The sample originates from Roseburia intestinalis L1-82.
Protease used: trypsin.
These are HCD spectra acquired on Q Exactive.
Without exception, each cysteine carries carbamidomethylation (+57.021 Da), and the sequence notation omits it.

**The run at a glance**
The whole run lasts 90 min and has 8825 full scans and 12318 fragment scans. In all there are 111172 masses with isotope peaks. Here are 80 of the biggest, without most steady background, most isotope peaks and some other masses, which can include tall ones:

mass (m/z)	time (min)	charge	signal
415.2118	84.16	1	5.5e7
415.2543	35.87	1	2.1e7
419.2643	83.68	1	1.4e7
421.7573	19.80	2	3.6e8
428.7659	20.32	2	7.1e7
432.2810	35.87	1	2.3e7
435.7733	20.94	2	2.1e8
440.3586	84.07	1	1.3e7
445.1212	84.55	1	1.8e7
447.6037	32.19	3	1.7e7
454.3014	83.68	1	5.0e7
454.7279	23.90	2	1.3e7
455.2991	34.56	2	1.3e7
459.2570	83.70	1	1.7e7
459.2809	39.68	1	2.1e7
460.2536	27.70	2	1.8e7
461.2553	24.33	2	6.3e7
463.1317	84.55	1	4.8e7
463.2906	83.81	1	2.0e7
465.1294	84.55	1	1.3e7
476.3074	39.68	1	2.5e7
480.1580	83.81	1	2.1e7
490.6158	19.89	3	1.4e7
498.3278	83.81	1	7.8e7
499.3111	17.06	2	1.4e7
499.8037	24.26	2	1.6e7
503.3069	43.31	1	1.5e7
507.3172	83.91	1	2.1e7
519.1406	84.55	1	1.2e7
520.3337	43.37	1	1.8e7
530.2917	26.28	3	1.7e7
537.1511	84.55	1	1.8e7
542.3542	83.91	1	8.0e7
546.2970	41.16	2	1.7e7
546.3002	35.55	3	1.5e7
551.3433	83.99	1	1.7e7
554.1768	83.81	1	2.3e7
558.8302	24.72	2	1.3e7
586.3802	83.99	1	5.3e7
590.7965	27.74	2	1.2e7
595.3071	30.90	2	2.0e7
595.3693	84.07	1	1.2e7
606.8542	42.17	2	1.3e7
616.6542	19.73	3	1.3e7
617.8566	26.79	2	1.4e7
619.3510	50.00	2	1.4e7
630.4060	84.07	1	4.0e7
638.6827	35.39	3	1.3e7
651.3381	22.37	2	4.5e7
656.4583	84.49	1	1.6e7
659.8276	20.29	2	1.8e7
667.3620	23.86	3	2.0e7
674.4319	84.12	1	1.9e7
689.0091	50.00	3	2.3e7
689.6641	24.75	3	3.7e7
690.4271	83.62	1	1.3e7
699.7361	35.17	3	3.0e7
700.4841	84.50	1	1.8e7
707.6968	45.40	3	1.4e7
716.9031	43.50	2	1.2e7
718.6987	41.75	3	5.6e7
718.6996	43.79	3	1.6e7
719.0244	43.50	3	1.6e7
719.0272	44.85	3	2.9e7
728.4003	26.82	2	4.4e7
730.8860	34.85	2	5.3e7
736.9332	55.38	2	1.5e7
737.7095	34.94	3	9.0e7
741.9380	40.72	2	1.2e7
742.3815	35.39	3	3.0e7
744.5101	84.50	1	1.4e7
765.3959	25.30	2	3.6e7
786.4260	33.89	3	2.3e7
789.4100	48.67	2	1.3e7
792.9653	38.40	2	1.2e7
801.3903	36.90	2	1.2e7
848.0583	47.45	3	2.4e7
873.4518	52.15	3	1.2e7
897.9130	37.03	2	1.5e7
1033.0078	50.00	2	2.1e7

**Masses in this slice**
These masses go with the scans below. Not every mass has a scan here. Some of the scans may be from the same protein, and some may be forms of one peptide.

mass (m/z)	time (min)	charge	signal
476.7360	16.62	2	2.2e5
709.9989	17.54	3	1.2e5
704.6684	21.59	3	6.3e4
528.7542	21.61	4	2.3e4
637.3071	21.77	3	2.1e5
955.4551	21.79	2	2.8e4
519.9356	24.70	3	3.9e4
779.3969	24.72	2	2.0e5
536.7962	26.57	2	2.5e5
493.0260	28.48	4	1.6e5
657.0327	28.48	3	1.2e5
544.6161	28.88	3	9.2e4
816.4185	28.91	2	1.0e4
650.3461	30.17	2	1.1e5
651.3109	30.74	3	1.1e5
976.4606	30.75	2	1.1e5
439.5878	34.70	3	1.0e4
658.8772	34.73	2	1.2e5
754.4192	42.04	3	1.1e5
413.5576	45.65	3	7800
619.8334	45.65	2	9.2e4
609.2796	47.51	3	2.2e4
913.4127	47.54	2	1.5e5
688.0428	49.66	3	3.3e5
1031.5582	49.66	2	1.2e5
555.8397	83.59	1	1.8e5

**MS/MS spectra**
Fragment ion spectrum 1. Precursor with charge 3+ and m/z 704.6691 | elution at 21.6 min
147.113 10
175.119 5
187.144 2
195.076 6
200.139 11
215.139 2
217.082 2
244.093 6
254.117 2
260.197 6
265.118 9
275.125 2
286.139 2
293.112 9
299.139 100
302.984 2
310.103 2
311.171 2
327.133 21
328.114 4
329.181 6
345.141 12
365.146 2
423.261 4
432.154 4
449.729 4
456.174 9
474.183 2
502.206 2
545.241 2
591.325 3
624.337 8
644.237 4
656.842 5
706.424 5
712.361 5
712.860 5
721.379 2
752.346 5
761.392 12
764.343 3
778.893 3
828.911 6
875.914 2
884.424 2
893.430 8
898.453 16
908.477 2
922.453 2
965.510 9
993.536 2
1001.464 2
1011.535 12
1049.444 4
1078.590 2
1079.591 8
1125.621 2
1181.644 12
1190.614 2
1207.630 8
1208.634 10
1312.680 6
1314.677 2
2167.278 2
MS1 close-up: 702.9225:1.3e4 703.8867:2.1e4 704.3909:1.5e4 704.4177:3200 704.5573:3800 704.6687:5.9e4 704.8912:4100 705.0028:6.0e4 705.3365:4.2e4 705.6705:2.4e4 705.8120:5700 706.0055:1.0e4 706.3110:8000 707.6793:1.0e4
Fragment assignments: 147.113 is y1, 217.082 is TD internal, 244.093 is DQ internal, 260.197 is y2, 265.118 is YE-CO internal, 275.125 is HH internal, 293.112 is YE internal, 299.139 is a2, 327.133 is b2, 345.141 is TDQ internal, 365.146 is SNY internal, 423.261 is y3, 432.154 is DQMG internal, 449.729 is y7^2, 456.174 is b3, 474.183 is ETDQ internal, 502.206 is HSNY internal, 591.325 is y10^2, 624.337 is y5, 656.842 is y11^2, 712.361 is y12-NH3^2, 712.860 is y12-NH3^2 M+1, 761.392 is y6, 828.911 is y14^2, 884.424 is y15-H2O^2, 893.430 is y15^2, 898.453 is y7, 1011.535 is y8, 1181.644 is y10, 1312.680 is y11
Plausible peptides: {"YYETDQMGIIHHSNYIK": 0.99}
Protein: Acyl-CoA thioester hydrolase, YbgC/YbaW family (RIL182_03092, C7GEY4)

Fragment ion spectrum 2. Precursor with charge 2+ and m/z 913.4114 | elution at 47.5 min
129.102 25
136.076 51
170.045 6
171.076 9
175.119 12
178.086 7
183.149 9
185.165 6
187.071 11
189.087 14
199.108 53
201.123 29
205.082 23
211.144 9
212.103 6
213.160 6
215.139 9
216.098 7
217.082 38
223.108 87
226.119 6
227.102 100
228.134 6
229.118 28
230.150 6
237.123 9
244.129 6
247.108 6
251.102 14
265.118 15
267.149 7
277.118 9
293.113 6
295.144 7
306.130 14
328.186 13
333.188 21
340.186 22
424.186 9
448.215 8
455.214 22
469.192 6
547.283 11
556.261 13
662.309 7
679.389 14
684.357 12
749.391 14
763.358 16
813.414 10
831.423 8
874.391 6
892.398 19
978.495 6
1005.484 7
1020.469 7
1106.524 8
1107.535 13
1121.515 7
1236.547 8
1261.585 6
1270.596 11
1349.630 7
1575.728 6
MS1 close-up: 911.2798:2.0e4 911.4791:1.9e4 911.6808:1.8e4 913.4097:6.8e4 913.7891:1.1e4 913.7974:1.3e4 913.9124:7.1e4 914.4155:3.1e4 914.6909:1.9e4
Fragment assignments: 136.076 is immonium Y, 187.071 is y2-H2O, 205.082 is y2, 223.108 is a2, 251.102 is b2, 306.130 is y3, 340.186 is PEI internal, 424.186 is FFE internal, 455.214 is PEID internal, 469.192 is y4, 556.261 is PEIDT internal, 684.357 is PEIDTK internal, 1020.469 is y8, 1121.515 is y9, 1236.547 is y10, 1349.630 is y11, 1575.728 is y13
Plausible peptides: {"SYPEIDTKFFEYTDA": 0.99}
Protein: Acyl-CoA thioester hydrolase, YbgC/YbaW family (RIL182_03092, C7GEY4)

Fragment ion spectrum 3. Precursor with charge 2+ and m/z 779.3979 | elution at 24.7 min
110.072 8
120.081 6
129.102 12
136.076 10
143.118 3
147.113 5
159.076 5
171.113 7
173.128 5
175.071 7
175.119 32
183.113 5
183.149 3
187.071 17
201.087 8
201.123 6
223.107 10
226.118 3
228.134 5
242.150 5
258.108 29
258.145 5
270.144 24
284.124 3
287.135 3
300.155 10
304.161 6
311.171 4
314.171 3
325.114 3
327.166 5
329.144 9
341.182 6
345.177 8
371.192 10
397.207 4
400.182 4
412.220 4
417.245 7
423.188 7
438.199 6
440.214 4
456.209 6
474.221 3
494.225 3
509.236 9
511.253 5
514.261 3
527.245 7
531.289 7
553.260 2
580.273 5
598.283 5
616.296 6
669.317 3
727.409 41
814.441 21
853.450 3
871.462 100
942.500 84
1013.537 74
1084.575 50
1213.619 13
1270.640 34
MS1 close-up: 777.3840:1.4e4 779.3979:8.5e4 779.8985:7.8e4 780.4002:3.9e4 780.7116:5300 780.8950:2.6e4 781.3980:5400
Fragment assignments: 143.118 is IG-CO internal, 159.076 is GE-CO internal, 171.113 is IG internal, 173.128 is SI-CO internal, 175.071 is b2, 175.119 is y1, 183.113 is SI-H2O internal, 187.071 is GE internal, 201.087 is EA internal, 201.123 is SI internal, 228.134 is NL internal, 258.108 is GEA internal, 258.145 is SIG internal, 270.144 is b3-H2O, 287.135 is y2-NH3, 300.155 is IGE internal, 304.161 is y2, 311.171 is PVN internal, 327.166 is b4-H2O, 329.144 is GEAA internal, 341.182 is GSPV internal, 345.177 is b4, 371.192 is IGEA internal, 417.245 is y3, 456.209 is b5-H2O, 474.221 is b5, 514.261 is y4-NH3, 527.245 is b6-H2O, 531.289 is y4, 598.283 is b7-H2O, 616.296 is b7, 669.317 is b8-H2O, 727.409 is y6, 814.441 is y7, 853.450 is y8-H2O, 871.462 is y8, 942.500 is y9, 1013.537 is y10, 1084.575 is y11, 1213.619 is y12, 1270.640 is y13
Plausible peptides: {"SSIGEAAAGSPVNLER": 0.99}
Protein: Riboflavin synthase (ribE, A0AAQ2U831)

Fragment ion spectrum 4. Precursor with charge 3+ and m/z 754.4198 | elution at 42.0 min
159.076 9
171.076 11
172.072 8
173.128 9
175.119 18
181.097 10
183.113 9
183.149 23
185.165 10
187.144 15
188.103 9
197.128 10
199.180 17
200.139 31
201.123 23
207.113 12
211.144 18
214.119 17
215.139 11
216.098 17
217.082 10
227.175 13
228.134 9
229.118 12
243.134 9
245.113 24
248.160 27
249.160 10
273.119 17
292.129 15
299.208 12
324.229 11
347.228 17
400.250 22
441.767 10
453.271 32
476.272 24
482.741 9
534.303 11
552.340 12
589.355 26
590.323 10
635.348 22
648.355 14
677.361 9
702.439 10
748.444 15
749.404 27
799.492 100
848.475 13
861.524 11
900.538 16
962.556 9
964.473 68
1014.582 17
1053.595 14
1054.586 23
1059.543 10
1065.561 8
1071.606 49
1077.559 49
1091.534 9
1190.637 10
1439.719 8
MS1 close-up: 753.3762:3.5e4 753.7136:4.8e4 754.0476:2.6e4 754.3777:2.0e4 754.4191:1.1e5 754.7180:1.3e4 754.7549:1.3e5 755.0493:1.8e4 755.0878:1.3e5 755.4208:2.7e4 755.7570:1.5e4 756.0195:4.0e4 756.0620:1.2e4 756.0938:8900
Fragment assignments: 159.076 is SA internal, 172.072 is GN internal, 173.128 is VT-CO internal, 183.113 is b2-NH3, 183.149 is PL-CO internal, 188.103 is QS-CO internal, 199.180 is LI-CO internal, 200.139 is b2, 201.123 is VT internal, 211.144 is PL internal, 215.139 is LE-CO internal, 216.098 is QS internal, 217.082 is TD internal, 227.175 is LI internal, 229.118 is DL internal, 243.134 is LE internal, 248.160 is y2, 273.119 is GNT internal, 292.129 is YQ internal, 299.208 is b3, 324.229 is PLL internal, 347.228 is y3, 400.250 is y7^2, 441.767 is y8-H2O^2, 453.271 is PLLE internal, 476.272 is y4, 482.741 is b9^2, 552.340 is PLLEV internal, 589.355 is y5, 677.361 is b6, 702.439 is y6, 799.492 is y7, 900.538 is y8, 964.473 is b9, 1014.582 is y9, 1053.595 is y10-H2O, 1054.586 is y10-NH3, 1059.543 is b10-H2O, 1071.606 is y10, 1077.559 is b10, 1190.637 is b11
Plausible peptides: {"AKVYQSATDLIGNTPLLEVTK": 0.99}
Protein: cysteine synthase (cysK, C7GAZ8)

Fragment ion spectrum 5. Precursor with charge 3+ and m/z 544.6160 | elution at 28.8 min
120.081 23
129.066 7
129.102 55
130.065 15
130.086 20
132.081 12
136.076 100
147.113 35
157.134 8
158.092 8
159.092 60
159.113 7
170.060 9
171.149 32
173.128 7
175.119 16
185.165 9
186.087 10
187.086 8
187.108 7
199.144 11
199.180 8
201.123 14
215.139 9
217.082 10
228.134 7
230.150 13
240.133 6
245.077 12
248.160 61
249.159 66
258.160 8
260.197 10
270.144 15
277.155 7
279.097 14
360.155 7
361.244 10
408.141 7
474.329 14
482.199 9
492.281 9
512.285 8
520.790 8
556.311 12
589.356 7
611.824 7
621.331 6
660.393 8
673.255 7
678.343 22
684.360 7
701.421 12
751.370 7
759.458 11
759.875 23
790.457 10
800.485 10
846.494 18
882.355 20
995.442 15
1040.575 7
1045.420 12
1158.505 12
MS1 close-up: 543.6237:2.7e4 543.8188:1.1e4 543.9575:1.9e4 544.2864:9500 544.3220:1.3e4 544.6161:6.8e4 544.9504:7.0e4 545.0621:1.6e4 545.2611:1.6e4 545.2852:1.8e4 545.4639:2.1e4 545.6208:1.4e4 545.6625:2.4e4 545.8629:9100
Fragment assignments: 129.066 is AG internal, 129.102 is y1-H2O, 130.086 is y1-NH3, 136.076 is immonium Y, 147.113 is y1, 159.113 is SV-CO internal, 187.108 is SV internal, 215.139 is IT internal, 217.082 is DE-CO internal, 230.150 is y2-H2O, 245.077 is DE internal, 248.160 is y2, 249.159 is a2, 277.155 is b2, 279.097 is YD internal, 361.244 is y3, 408.141 is YDE internal, 474.329 is y4, 492.281 is y9^2, 520.790 is y10^2, 556.311 is y11^2, 589.356 is y5, 611.824 is y12-H2O^2, 660.393 is y6, 678.343 is y13^2, 759.458 is y7, 759.875 is y14^2, 846.494 is y8, 1040.575 is y10, 1158.505 is b11
Plausible peptides: {"IYDEAGHSVADLITK": 0.99}
Protein: Nicotinate phosphoribosyltransferase (pncB, C7GF02)

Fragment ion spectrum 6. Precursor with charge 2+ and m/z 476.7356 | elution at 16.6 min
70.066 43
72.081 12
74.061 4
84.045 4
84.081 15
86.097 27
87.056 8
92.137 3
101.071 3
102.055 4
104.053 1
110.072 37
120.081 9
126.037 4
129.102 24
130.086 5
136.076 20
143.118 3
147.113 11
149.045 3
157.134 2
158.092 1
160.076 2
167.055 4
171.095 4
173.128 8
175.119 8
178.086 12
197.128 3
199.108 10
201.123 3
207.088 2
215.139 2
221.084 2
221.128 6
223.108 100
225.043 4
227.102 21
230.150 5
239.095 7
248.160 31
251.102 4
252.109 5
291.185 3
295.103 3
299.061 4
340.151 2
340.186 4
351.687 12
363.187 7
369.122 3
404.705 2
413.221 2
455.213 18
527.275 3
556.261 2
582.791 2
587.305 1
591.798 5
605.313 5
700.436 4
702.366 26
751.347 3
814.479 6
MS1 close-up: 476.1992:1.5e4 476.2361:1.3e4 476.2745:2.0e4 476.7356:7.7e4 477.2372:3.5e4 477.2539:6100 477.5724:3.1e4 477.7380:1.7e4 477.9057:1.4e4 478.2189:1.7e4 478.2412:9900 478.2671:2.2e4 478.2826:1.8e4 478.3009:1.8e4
Against scan 2, this peptide measures about 873.35 Da lighter. Shared peaks include scan 2's b2. Moved by the same mass: scan 2's y8 to 147.113 (y1 here), y9 to 248.160 (y2 here), y10 to 363.187 (y3 here), y13 to 702.366 (y6 here).
Fragment assignments: 70.066 is immonium P, 74.061 is immonium T, 84.045 is immonium E-H2O, 84.081 is immonium K-NH3, 86.097 is immonium L/I, 102.055 is immonium E, 129.102 is y1-H2O, 130.086 is y1-NH3, 136.076 is immonium Y, 147.113 is y1, 199.108 is PE-CO internal, 223.108 is a2, 227.102 is PE internal, 230.150 is y2-H2O, 248.160 is y2, 251.102 is b2, 340.186 is PEI internal, 351.687 is y6^2, 363.187 is y3, 455.213 is PEID internal, 556.261 is PEIDT internal, 587.305 is y5-H2O, 605.313 is y5, 702.366 is y6
Plausible peptides: {"SYPEIDTK": 0.98}
Protein: Acyl-CoA thioester hydrolase, YbgC/YbaW family (RIL182_03092, C7GEY4)

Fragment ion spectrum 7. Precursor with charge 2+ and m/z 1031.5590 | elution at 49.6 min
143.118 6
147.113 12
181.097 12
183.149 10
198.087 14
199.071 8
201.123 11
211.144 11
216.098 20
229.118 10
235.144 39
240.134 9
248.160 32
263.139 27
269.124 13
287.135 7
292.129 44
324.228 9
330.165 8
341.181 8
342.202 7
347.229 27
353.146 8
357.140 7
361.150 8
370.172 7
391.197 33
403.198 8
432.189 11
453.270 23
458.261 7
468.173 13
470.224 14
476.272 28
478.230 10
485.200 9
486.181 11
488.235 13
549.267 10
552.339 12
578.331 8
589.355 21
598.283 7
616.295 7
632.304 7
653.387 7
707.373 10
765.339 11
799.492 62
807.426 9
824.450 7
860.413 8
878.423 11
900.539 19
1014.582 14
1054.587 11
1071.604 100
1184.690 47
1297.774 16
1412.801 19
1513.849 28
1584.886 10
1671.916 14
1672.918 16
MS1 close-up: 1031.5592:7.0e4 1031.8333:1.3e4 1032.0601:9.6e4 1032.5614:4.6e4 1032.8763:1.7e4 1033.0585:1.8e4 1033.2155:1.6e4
Compared with scan 4, this peptide measures about 199.13 Da lighter. Shared peaks include scan 4's y2, y3, y4, y5, y7, y8, y9 and y10. Shifted by that mass: scan 4's b6 to 478.230 (b4 here), b9 to 765.339 (b7 here), b10 to 878.423 (b8 here).
Fragment assignments: 147.113 is y1, 183.149 is PL-CO internal, 198.087 is QS-H2O internal, 201.123 is VT internal, 211.144 is PL internal, 216.098 is QS internal, 229.118 is DL internal, 235.144 is a2, 248.160 is y2, 263.139 is b2, 269.124 is QSA-H2O internal, 287.135 is QSA internal, 292.129 is YQ internal, 324.228 is PLL internal, 330.165 is TDL internal, 342.202 is DLI internal, 347.229 is y3, 370.172 is GNTP internal, 391.197 is b3, 453.270 is PLLE internal, 458.261 is y4-H2O, 476.272 is y4, 478.230 is b4, 549.267 is b5, 552.339 is PLLEV internal, 589.355 is y5, 632.304 is b6-H2O, 653.387 is PLLEVT internal, 765.339 is b7, 799.492 is y7, 860.413 is b8-H2O, 878.423 is b8, 900.539 is y8, 1014.582 is y9, 1054.587 is y10-NH3, 1071.604 is y10, 1184.690 is y11, 1297.774 is y12, 1412.801 is y13, 1513.849 is y14, 1584.886 is y15, 1671.916 is y16, 1672.918 is y16 M+1
Plausible peptides: {"VYQSATDLIGNTPLLEVTK": 0.99}
Protein: cysteine synthase (cysK, C7GAZ8)

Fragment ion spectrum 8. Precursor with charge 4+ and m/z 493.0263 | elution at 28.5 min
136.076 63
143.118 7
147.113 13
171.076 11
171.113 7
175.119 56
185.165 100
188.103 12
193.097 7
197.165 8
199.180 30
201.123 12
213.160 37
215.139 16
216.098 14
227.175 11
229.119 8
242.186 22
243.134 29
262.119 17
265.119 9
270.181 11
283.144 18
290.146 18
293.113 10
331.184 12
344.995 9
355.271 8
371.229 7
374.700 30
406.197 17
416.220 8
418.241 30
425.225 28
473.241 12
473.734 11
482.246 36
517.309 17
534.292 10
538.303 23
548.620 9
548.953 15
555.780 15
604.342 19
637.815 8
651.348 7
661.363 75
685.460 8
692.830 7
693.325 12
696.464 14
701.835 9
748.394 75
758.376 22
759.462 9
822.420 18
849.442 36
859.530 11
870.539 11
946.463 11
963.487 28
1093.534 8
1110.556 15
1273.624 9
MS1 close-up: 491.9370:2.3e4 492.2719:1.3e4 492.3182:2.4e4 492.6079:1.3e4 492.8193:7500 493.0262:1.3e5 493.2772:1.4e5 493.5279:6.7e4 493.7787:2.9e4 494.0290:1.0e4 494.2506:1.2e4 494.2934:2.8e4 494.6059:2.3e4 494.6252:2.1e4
Fragment assignments: 136.076 is immonium Y, 175.119 is y1, 185.165 is a2, 188.103 is NT-CO internal, 199.180 is LI-CO internal, 213.160 is b2, 215.139 is LE-CO internal, 216.098 is NT internal, 227.175 is LI internal, 242.186 is IK internal, 243.134 is LE internal, 262.119 is FN internal, 265.119 is EY-CO internal, 290.146 is y2, 293.113 is EY internal, 331.184 is y6^2, 355.271 is LIK internal, 371.229 is KLE internal, 374.700 is y7^2, 406.197 is LEY internal, 416.220 is y8-H2O^2, 418.241 is y3, 425.225 is y8^2, 473.241 is y9-H2O^2, 473.734 is y9-NH3^2, 482.246 is y9^2, 517.309 is y4, 534.292 is KLEY internal, 548.620 is y14^3, 548.953 is y14^3 M+1, 555.780 is y10^2, 604.342 is y5, 661.363 is y6, 692.830 is y12-H2O^2, 693.325 is y12-NH3^2, 696.464 is b6, 701.835 is y12^2, 748.394 is y7, 758.376 is y13^2, 822.420 is y14^2, 849.442 is y8, 859.530 is b7, 946.463 is y9-NH3, 963.487 is y9, 1093.534 is y10-NH3, 1110.556 is y10, 1273.624 is y11
Plausible peptides: {"VLIKLEYFNTSGSVKDR": 0.99}
Protein: cysteine synthase (cysK, C7GAZ8)

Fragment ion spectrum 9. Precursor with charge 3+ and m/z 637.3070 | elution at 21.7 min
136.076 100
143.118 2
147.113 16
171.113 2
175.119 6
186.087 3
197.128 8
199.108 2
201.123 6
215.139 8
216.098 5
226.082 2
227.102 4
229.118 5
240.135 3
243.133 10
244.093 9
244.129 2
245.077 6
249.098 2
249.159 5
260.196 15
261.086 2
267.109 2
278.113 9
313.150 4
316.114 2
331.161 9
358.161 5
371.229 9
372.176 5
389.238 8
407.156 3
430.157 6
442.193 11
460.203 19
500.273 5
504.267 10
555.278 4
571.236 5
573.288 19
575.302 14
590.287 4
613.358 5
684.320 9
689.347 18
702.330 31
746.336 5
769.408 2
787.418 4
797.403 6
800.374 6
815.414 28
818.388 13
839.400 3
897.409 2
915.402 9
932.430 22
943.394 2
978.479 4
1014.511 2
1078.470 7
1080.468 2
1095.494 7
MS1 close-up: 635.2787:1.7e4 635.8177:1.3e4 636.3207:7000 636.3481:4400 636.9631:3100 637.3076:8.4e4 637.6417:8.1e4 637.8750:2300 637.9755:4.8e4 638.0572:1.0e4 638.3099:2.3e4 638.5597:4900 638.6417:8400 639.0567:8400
Fragment assignments: 136.076 is immonium Y, 147.113 is y1, 186.087 is NA internal, 215.139 is EI-CO internal, 216.098 is NE-CO internal, 226.082 is NE-H2O internal, 243.133 is EI internal, 244.093 is NE internal, 244.129 is DK internal, 245.077 is DE internal, 260.196 is y2, 278.113 is YN internal, 313.150 is b3-H2O, 316.114 is ADE internal, 331.161 is b3, 358.161 is DEI internal, 371.229 is y3-H2O, 372.176 is EIE internal, 389.238 is y3, 407.156 is YNE internal, 430.157 is ENAD internal, 442.193 is b4-H2O, 460.203 is b4, 500.273 is KEIE internal, 504.267 is y4, 555.278 is b5-H2O, 573.288 is b5, 575.302 is y5, 684.320 is b6-H2O, 689.347 is y6, 702.330 is b6, 787.418 is a7, 797.403 is b7-H2O, 800.374 is y7-H2O, 815.414 is b7, 818.388 is y7, 915.402 is y8-NH3, 932.430 is y8, 978.479 is b8, 1078.470 is y9-NH3, 1095.494 is y9
Plausible peptides: {"SDKEIEIYNENADEIK": 0.99}
Protein: Acyl-CoA thioester hydrolase, YbgC/YbaW family (RIL182_03092, C7GEY4)

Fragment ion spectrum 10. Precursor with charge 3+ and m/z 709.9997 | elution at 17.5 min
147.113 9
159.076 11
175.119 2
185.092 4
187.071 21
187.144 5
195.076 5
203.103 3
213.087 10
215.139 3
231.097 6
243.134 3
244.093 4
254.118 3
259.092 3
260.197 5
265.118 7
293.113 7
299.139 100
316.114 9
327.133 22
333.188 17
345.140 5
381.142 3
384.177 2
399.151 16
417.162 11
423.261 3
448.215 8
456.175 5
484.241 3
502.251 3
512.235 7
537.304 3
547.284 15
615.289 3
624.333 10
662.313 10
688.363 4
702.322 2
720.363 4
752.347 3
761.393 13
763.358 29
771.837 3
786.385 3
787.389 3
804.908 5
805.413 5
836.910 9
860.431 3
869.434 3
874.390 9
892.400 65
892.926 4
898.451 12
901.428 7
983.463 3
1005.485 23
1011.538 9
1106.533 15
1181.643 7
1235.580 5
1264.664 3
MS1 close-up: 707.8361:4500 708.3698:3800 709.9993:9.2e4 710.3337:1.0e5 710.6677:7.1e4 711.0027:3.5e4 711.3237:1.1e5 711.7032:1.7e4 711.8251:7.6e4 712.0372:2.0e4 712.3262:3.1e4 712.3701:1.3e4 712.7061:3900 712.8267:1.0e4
Compared with scan 1, this peptide measures about 15.99 Da heavier. Shared peaks include scan 1's y1, y2, y3, y5, y6, y7, y8 and y10. Shifted by that mass, divided by the ion's charge: scan 1's y14^2 to 836.910, y15^2 to 901.428.
Fragment assignments: 147.113 is y1, 260.197 is y2, 299.139 is a2, 327.133 is b2, 345.140 is TDQ internal, 423.261 is y3, 456.175 is b3, 537.304 is y4, 624.333 is y5, 720.363 is y12-NH3^2, 761.393 is y6, 786.385 is y13^2, 804.908 is y14-CH4SO^2, 805.413 is y14-CH4SO^2 M+1, 836.910 is y14^2, 869.434 is y15-CH4SO^2, 898.451 is y7, 901.428 is y15^2, 1011.538 is y8, 1181.643 is y10
Plausible peptides: {"YYETDQM[Oxidation]GIIHHSNYIK": 0.99}
Protein: Acyl-CoA thioester hydrolase, YbgC/YbaW family (RIL182_03092, C7GEY4)

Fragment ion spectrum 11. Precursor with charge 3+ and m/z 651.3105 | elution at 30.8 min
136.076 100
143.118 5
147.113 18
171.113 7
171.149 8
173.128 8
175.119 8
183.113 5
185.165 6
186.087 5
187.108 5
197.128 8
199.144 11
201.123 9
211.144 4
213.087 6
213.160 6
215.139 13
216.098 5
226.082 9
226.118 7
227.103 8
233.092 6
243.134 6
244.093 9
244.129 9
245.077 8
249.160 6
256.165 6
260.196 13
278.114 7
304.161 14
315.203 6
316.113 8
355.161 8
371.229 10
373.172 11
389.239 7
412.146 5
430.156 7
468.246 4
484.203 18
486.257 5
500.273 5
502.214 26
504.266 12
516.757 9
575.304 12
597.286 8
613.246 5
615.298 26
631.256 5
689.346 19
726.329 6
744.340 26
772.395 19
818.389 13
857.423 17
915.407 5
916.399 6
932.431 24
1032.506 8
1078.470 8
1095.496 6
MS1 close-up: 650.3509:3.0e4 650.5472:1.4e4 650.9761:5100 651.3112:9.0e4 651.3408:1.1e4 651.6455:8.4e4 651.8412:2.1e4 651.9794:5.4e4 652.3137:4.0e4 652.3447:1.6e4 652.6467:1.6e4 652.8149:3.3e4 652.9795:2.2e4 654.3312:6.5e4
Compared with scan 9, this peptide measures about 42.01 Da heavier. The peaks in common include scan 9's y2, y3, y4, y5, y6, y7, y8 and y9. Shifted by that mass: that scan's b3 to 373.172, b4 to 502.214, b5 to 615.298, b6 to 744.340, b7 to 857.423.
Fragment assignments: 136.076 is immonium Y, 147.113 is y1, 186.087 is NA internal, 215.139 is EI-CO internal, 216.098 is NE-CO internal, 226.082 is NE-H2O internal, 243.134 is EI internal, 244.093 is NE internal, 244.129 is DK internal, 245.077 is b2, 260.196 is y2, 278.114 is YN internal, 316.113 is ADE internal, 355.161 is b3-H2O, 371.229 is y3-H2O, 373.172 is b3, 389.239 is y3, 430.156 is ENAD internal, 484.203 is b4-H2O, 486.257 is y4-H2O, 500.273 is KEIE internal, 502.214 is b4, 504.266 is y4, 575.304 is y5, 597.286 is b5-H2O, 615.298 is b5, 689.346 is y6, 726.329 is b6-H2O, 744.340 is b6, 818.389 is y7, 857.423 is b7, 915.407 is y8-NH3, 932.431 is y8, 1078.470 is y9-NH3, 1095.496 is y9
Plausible peptides: {"[Acetyl]-SDKEIEIYNENADEIK": 0.99}
Protein: Acyl-CoA thioester hydrolase, YbgC/YbaW family (RIL182_03092, C7GEY4)

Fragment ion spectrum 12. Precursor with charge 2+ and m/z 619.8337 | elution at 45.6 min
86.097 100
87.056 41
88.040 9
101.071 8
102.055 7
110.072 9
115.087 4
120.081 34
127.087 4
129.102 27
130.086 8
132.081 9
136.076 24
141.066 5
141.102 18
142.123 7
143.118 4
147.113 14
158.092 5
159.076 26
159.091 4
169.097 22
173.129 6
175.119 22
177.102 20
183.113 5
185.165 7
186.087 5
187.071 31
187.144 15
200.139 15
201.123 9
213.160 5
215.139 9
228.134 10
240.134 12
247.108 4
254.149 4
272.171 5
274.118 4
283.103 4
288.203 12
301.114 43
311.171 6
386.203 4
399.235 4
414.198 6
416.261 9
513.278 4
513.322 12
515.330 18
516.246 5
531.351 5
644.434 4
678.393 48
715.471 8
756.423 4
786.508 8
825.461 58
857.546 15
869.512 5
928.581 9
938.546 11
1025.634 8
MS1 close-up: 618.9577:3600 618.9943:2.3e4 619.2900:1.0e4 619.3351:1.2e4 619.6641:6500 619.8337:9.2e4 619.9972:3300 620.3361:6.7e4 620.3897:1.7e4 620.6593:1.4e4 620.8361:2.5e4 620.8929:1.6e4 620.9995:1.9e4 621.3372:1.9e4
Fragment assignments: 86.097 is immonium L/I, 87.056 is immonium N, 88.040 is a1, 101.071 is immonium Q, 120.081 is immonium F, 136.076 is immonium Y, 158.092 is y1-NH3, 159.076 is a2, 175.119 is y1, 186.087 is AN internal, 187.071 is b2, 200.139 is NL-CO internal, 228.134 is NL internal, 283.103 is b3-H2O, 288.203 is y2, 301.114 is b3, 386.203 is a4, 399.235 is y3-NH3, 414.198 is b4, 416.261 is y3, 515.330 is y4, 678.393 is y5, 825.461 is y6, 938.546 is y7
Plausible peptides: {"DANLFYVQLR": 0.99}
Protein: Aminodeoxychorismate lyase (RIL182_03037, C7GD39)
Looks chimeric with: ITPAAAALGTLLK [z=2] - 147.113 is y1, 215.139 is b2, 531.351 is y5, 644.434 is y6, 715.471 is y7, 786.508 is y8, 857.546 is y9, 928.581 is y10, 1025.634 is y11

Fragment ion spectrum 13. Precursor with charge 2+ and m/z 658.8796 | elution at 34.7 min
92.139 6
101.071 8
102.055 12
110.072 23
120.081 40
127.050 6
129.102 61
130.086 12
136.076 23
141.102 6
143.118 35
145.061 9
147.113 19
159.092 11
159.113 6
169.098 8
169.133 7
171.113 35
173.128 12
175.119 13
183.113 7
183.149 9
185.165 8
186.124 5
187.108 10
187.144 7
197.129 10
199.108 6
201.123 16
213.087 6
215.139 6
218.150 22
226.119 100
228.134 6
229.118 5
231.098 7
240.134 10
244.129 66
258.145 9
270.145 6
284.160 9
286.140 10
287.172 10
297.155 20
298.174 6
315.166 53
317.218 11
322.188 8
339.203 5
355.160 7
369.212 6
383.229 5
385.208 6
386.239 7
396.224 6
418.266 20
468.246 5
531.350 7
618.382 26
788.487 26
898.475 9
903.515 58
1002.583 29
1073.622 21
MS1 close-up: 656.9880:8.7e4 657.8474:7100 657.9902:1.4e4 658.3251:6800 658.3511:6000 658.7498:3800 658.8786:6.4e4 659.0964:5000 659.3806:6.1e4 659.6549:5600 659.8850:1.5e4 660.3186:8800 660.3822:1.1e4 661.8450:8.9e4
Fragment assignments: 127.050 is b2-H2O, 129.102 is y1-H2O, 130.086 is y1-NH3, 143.118 is VA-CO internal, 145.061 is b2, 147.113 is y1, 159.113 is SV-CO internal, 169.098 is SV-H2O internal, 171.113 is VA internal, 187.108 is SV internal, 187.144 is LT-CO internal, 197.129 is LT-H2O internal, 201.123 is y2-NH3, 215.139 is LT internal, 218.150 is y2, 226.119 is b3-H2O, 240.134 is SVA-H2O internal, 244.129 is b3, 258.145 is SVA internal, 286.140 is AVD internal, 287.172 is a4, 297.155 is b4-H2O, 315.166 is b4, 317.218 is y3, 385.208 is VAVD internal, 396.224 is b5-H2O, 418.266 is y4, 531.350 is y5, 618.382 is y6, 788.487 is y8, 903.515 is y9, 1002.583 is y10, 1073.622 is y11
Plausible peptides: {"GSVAVDGISLTVAK": 0.99}
Protein: Riboflavin synthase (ribE, A0AAQ2U831)

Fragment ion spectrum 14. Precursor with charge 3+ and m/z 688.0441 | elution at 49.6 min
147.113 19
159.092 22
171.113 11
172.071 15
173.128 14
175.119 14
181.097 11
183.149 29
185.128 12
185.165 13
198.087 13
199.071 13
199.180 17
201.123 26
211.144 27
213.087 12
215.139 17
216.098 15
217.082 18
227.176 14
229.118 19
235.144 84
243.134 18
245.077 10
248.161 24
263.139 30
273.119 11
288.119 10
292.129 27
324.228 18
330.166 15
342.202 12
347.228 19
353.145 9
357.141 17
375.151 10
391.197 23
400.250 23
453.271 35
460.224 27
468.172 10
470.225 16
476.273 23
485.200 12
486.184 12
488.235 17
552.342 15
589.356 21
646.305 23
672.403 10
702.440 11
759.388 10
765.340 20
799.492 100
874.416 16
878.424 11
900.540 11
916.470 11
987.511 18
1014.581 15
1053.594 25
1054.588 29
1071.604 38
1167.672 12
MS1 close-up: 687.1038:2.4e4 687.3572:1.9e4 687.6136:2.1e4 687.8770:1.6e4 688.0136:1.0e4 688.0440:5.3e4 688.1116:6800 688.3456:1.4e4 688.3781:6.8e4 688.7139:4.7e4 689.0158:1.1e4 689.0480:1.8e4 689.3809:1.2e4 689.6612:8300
The same neutral mass as scan 7, at another charge and at about the same time. Shared peaks include that scan's y2, y3, y4, y5, y7, y8, y9 and y10.
Fragment assignments: 147.113 is y1, 171.113 is IG internal, 172.071 is GN internal, 173.128 is VT-CO internal, 183.149 is PL-CO internal, 198.087 is QS-H2O internal, 199.071 is TD-H2O internal, 199.180 is LI-CO internal, 201.123 is VT internal, 211.144 is PL internal, 215.139 is LE-CO internal, 216.098 is QS internal, 217.082 is TD internal, 227.176 is LI internal, 229.118 is DL internal, 235.144 is a2, 243.134 is LE internal, 248.161 is y2, 263.139 is b2, 273.119 is GNT internal, 288.119 is ATD internal, 292.129 is YQ internal, 324.228 is PLL internal, 330.166 is TDL internal, 342.202 is DLI internal, 347.228 is y3, 375.151 is SATD internal, 391.197 is b3, 400.250 is y7^2, 453.271 is PLLE internal, 460.224 is b4-H2O, 476.273 is y4, 552.342 is PLLEV internal, 589.356 is y5, 702.440 is y6, 765.340 is b7, 799.492 is y7, 878.424 is b8, 900.540 is y8, 1014.581 is y9, 1053.594 is y10-H2O, 1071.604 is y10, 1167.672 is y11-NH3
Plausible peptides: {"VYQSATDLIGNTPLLEVTK": 0.99}
Protein: cysteine synthase (cysK, C7GAZ8)

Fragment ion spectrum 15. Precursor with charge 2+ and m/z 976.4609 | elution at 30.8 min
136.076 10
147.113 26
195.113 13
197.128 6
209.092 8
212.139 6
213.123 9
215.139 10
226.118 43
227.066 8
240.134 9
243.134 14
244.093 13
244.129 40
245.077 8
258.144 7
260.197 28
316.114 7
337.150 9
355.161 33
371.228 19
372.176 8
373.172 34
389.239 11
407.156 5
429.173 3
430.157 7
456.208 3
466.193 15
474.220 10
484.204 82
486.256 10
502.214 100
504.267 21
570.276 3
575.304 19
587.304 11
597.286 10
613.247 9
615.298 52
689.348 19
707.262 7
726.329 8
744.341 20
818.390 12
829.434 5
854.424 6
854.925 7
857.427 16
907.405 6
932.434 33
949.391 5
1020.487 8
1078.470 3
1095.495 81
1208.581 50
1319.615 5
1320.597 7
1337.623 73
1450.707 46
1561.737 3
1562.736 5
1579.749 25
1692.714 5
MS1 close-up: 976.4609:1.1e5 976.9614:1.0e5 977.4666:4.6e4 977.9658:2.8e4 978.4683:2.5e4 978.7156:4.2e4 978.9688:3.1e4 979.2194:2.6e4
Same neutral mass as scan 11, in a different charge state and at about the same time. Recurring here: that scan's y2, y3, y4, y5, y6, y7, y8 and y9.
Fragment assignments: 136.076 is immonium Y, 147.113 is y1, 215.139 is EI-CO internal, 227.066 is b2-H2O, 240.134 is KE-H2O internal, 243.134 is EI internal, 244.093 is NE internal, 244.129 is DK internal, 245.077 is b2, 258.144 is KE internal, 260.197 is y2, 316.114 is ADE internal, 355.161 is b3-H2O, 371.228 is y3-H2O, 372.176 is EIE internal, 373.172 is b3, 389.239 is y3, 407.156 is YNE internal, 429.173 is NENA internal, 430.157 is ENAD internal, 474.220 is a4, 484.204 is b4-H2O, 486.256 is y4-H2O, 502.214 is b4, 504.267 is y4, 575.304 is y5, 587.304 is a5, 597.286 is b5-H2O, 615.298 is b5, 689.348 is y6, 726.329 is b6-H2O, 744.341 is b6, 818.390 is y7, 829.434 is a7, 854.424 is y14^2, 854.925 is y14^2 M+1, 857.427 is b7, 932.434 is y8, 1020.487 is b8, 1078.470 is y9-NH3, 1095.495 is y9, 1208.581 is y10, 1319.615 is y11-H2O, 1320.597 is y11-NH3, 1337.623 is y11, 1450.707 is y12, 1561.737 is y13-H2O, 1562.736 is y13-NH3, 1579.749 is y13, 1692.714 is b14
Plausible peptides: {"[Acetyl]-SDKEIEIYNENADEIK": 0.99}
Protein: Acyl-CoA thioester hydrolase, YbgC/YbaW family (RIL182_03092, C7GEY4)

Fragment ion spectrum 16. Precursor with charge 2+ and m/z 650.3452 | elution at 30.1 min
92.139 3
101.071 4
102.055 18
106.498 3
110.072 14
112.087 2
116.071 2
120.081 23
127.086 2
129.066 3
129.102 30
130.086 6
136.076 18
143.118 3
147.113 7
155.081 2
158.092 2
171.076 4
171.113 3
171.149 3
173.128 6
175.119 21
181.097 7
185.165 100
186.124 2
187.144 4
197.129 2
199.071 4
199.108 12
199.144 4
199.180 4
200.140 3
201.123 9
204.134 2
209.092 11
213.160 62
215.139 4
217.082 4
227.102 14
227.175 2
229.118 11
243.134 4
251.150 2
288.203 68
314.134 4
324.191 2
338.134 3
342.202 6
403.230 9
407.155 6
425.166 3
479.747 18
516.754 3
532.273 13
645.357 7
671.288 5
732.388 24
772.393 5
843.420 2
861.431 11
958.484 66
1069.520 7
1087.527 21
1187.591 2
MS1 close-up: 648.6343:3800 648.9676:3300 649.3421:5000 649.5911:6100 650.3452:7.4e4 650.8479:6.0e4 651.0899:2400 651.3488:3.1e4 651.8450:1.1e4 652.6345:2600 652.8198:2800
Fragment assignments: 102.055 is immonium E, 112.087 is immonium R-NH3, 158.092 is y1-NH3, 173.128 is SL-CO internal, 175.119 is y1, 185.165 is a2, 199.071 is ES-H2O internal, 199.108 is EP-CO internal, 201.123 is SL internal, 209.092 is EP-H2O internal, 213.160 is b2, 215.139 is LE-CO internal, 217.082 is ES internal, 227.102 is EP internal, 229.118 is VE internal, 243.134 is LE internal, 288.203 is y2, 314.134 is PES internal, 324.191 is b3-H2O, 342.202 is b3, 403.230 is y3, 479.747 is y8^2, 532.273 is y4, 645.357 is y5, 671.288 is PESLED internal, 732.388 is y6, 843.420 is y7-H2O, 861.431 is y7, 958.484 is y8, 1069.520 is y9-H2O, 1087.527 is y9
Plausible peptides: {"IVEPESLEDIR": 0.99}
Protein: Nicotinate phosphoribosyltransferase (pncB, C7GF02)

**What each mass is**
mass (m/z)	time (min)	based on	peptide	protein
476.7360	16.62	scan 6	SYPEIDTK	Acyl-CoA thioester hydrolase, YbgC/YbaW family (C7GEY4)
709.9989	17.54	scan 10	YYETDQM[Oxidation]GIIHHSNYIK	Acyl-CoA thioester hydrolase, YbgC/YbaW family (C7GEY4)
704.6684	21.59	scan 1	YYETDQMGIIHHSNYIK	Acyl-CoA thioester hydrolase, YbgC/YbaW family (C7GEY4)
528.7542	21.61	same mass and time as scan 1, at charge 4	YYETDQMGIIHHSNYIK	Acyl-CoA thioester hydrolase, YbgC/YbaW family (C7GEY4)
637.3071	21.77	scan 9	SDKEIEIYNENADEIK	Acyl-CoA thioester hydrolase, YbgC/YbaW family (C7GEY4)
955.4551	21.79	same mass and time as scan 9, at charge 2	SDKEIEIYNENADEIK	Acyl-CoA thioester hydrolase, YbgC/YbaW family (C7GEY4)
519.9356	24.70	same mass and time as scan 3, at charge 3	SSIGEAAAGSPVNLER	ribE
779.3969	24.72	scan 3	SSIGEAAAGSPVNLER	ribE
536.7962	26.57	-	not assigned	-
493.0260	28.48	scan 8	VLIKLEYFNTSGSVKDR	cysK
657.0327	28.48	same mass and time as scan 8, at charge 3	VLIKLEYFNTSGSVKDR	cysK
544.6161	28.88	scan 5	IYDEAGHSVADLITK	pncB
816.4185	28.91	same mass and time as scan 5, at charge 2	IYDEAGHSVADLITK	pncB
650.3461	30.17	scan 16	IVEPESLEDIR	pncB
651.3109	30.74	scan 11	[Acetyl]-SDKEIEIYNENADEIK	Acyl-CoA thioester hydrolase, YbgC/YbaW family (C7GEY4)
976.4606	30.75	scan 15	[Acetyl]-SDKEIEIYNENADEIK	Acyl-CoA thioester hydrolase, YbgC/YbaW family (C7GEY4)
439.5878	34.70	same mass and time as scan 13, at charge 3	GSVAVDGISLTVAK	ribE
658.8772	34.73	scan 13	GSVAVDGISLTVAK	ribE
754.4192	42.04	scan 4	AKVYQSATDLIGNTPLLEVTK	cysK
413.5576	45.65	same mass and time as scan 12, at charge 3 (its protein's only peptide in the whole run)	DANLFYVQLR	Aminodeoxychorismate lyase (C7GD39) (rests on one peptide)
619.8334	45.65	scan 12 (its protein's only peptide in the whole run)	DANLFYVQLR	Aminodeoxychorismate lyase (C7GD39) (rests on one peptide)
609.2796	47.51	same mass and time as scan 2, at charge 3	SYPEIDTKFFEYTDA	Acyl-CoA thioester hydrolase, YbgC/YbaW family (C7GEY4)
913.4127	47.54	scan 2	SYPEIDTKFFEYTDA	Acyl-CoA thioester hydrolase, YbgC/YbaW family (C7GEY4)
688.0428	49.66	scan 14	VYQSATDLIGNTPLLEVTK	cysK
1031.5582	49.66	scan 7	VYQSATDLIGNTPLLEVTK	cysK
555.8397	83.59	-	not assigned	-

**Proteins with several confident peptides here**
- Scans 1, 2, 6, 9, 10, 11 and 15: 4 peptides of Acyl-CoA thioester hydrolase, YbgC/YbaW family (RIL182_03092, C7GEY4). These scans cover residues 2-17, 27-43 and 140-154 of its 154 residues.
- Scans 3 and 13: 2 peptides of Riboflavin synthase (ribE, A0AAQ2U831). These scans cover residues 70-85 and 136-149 of its 215 residues.
- Scans 4, 7, 8 and 14: 3 peptides of cysteine synthase (cysK, C7GAZ8). These scans cover residues 2-22 and 33-49 of its 310 residues.
- Scans 5 and 16: 2 peptides of Nicotinate phosphoribosyltransferase (pncB, C7GF02). These scans cover residues 369-383 and 427-437 of its 483 residues.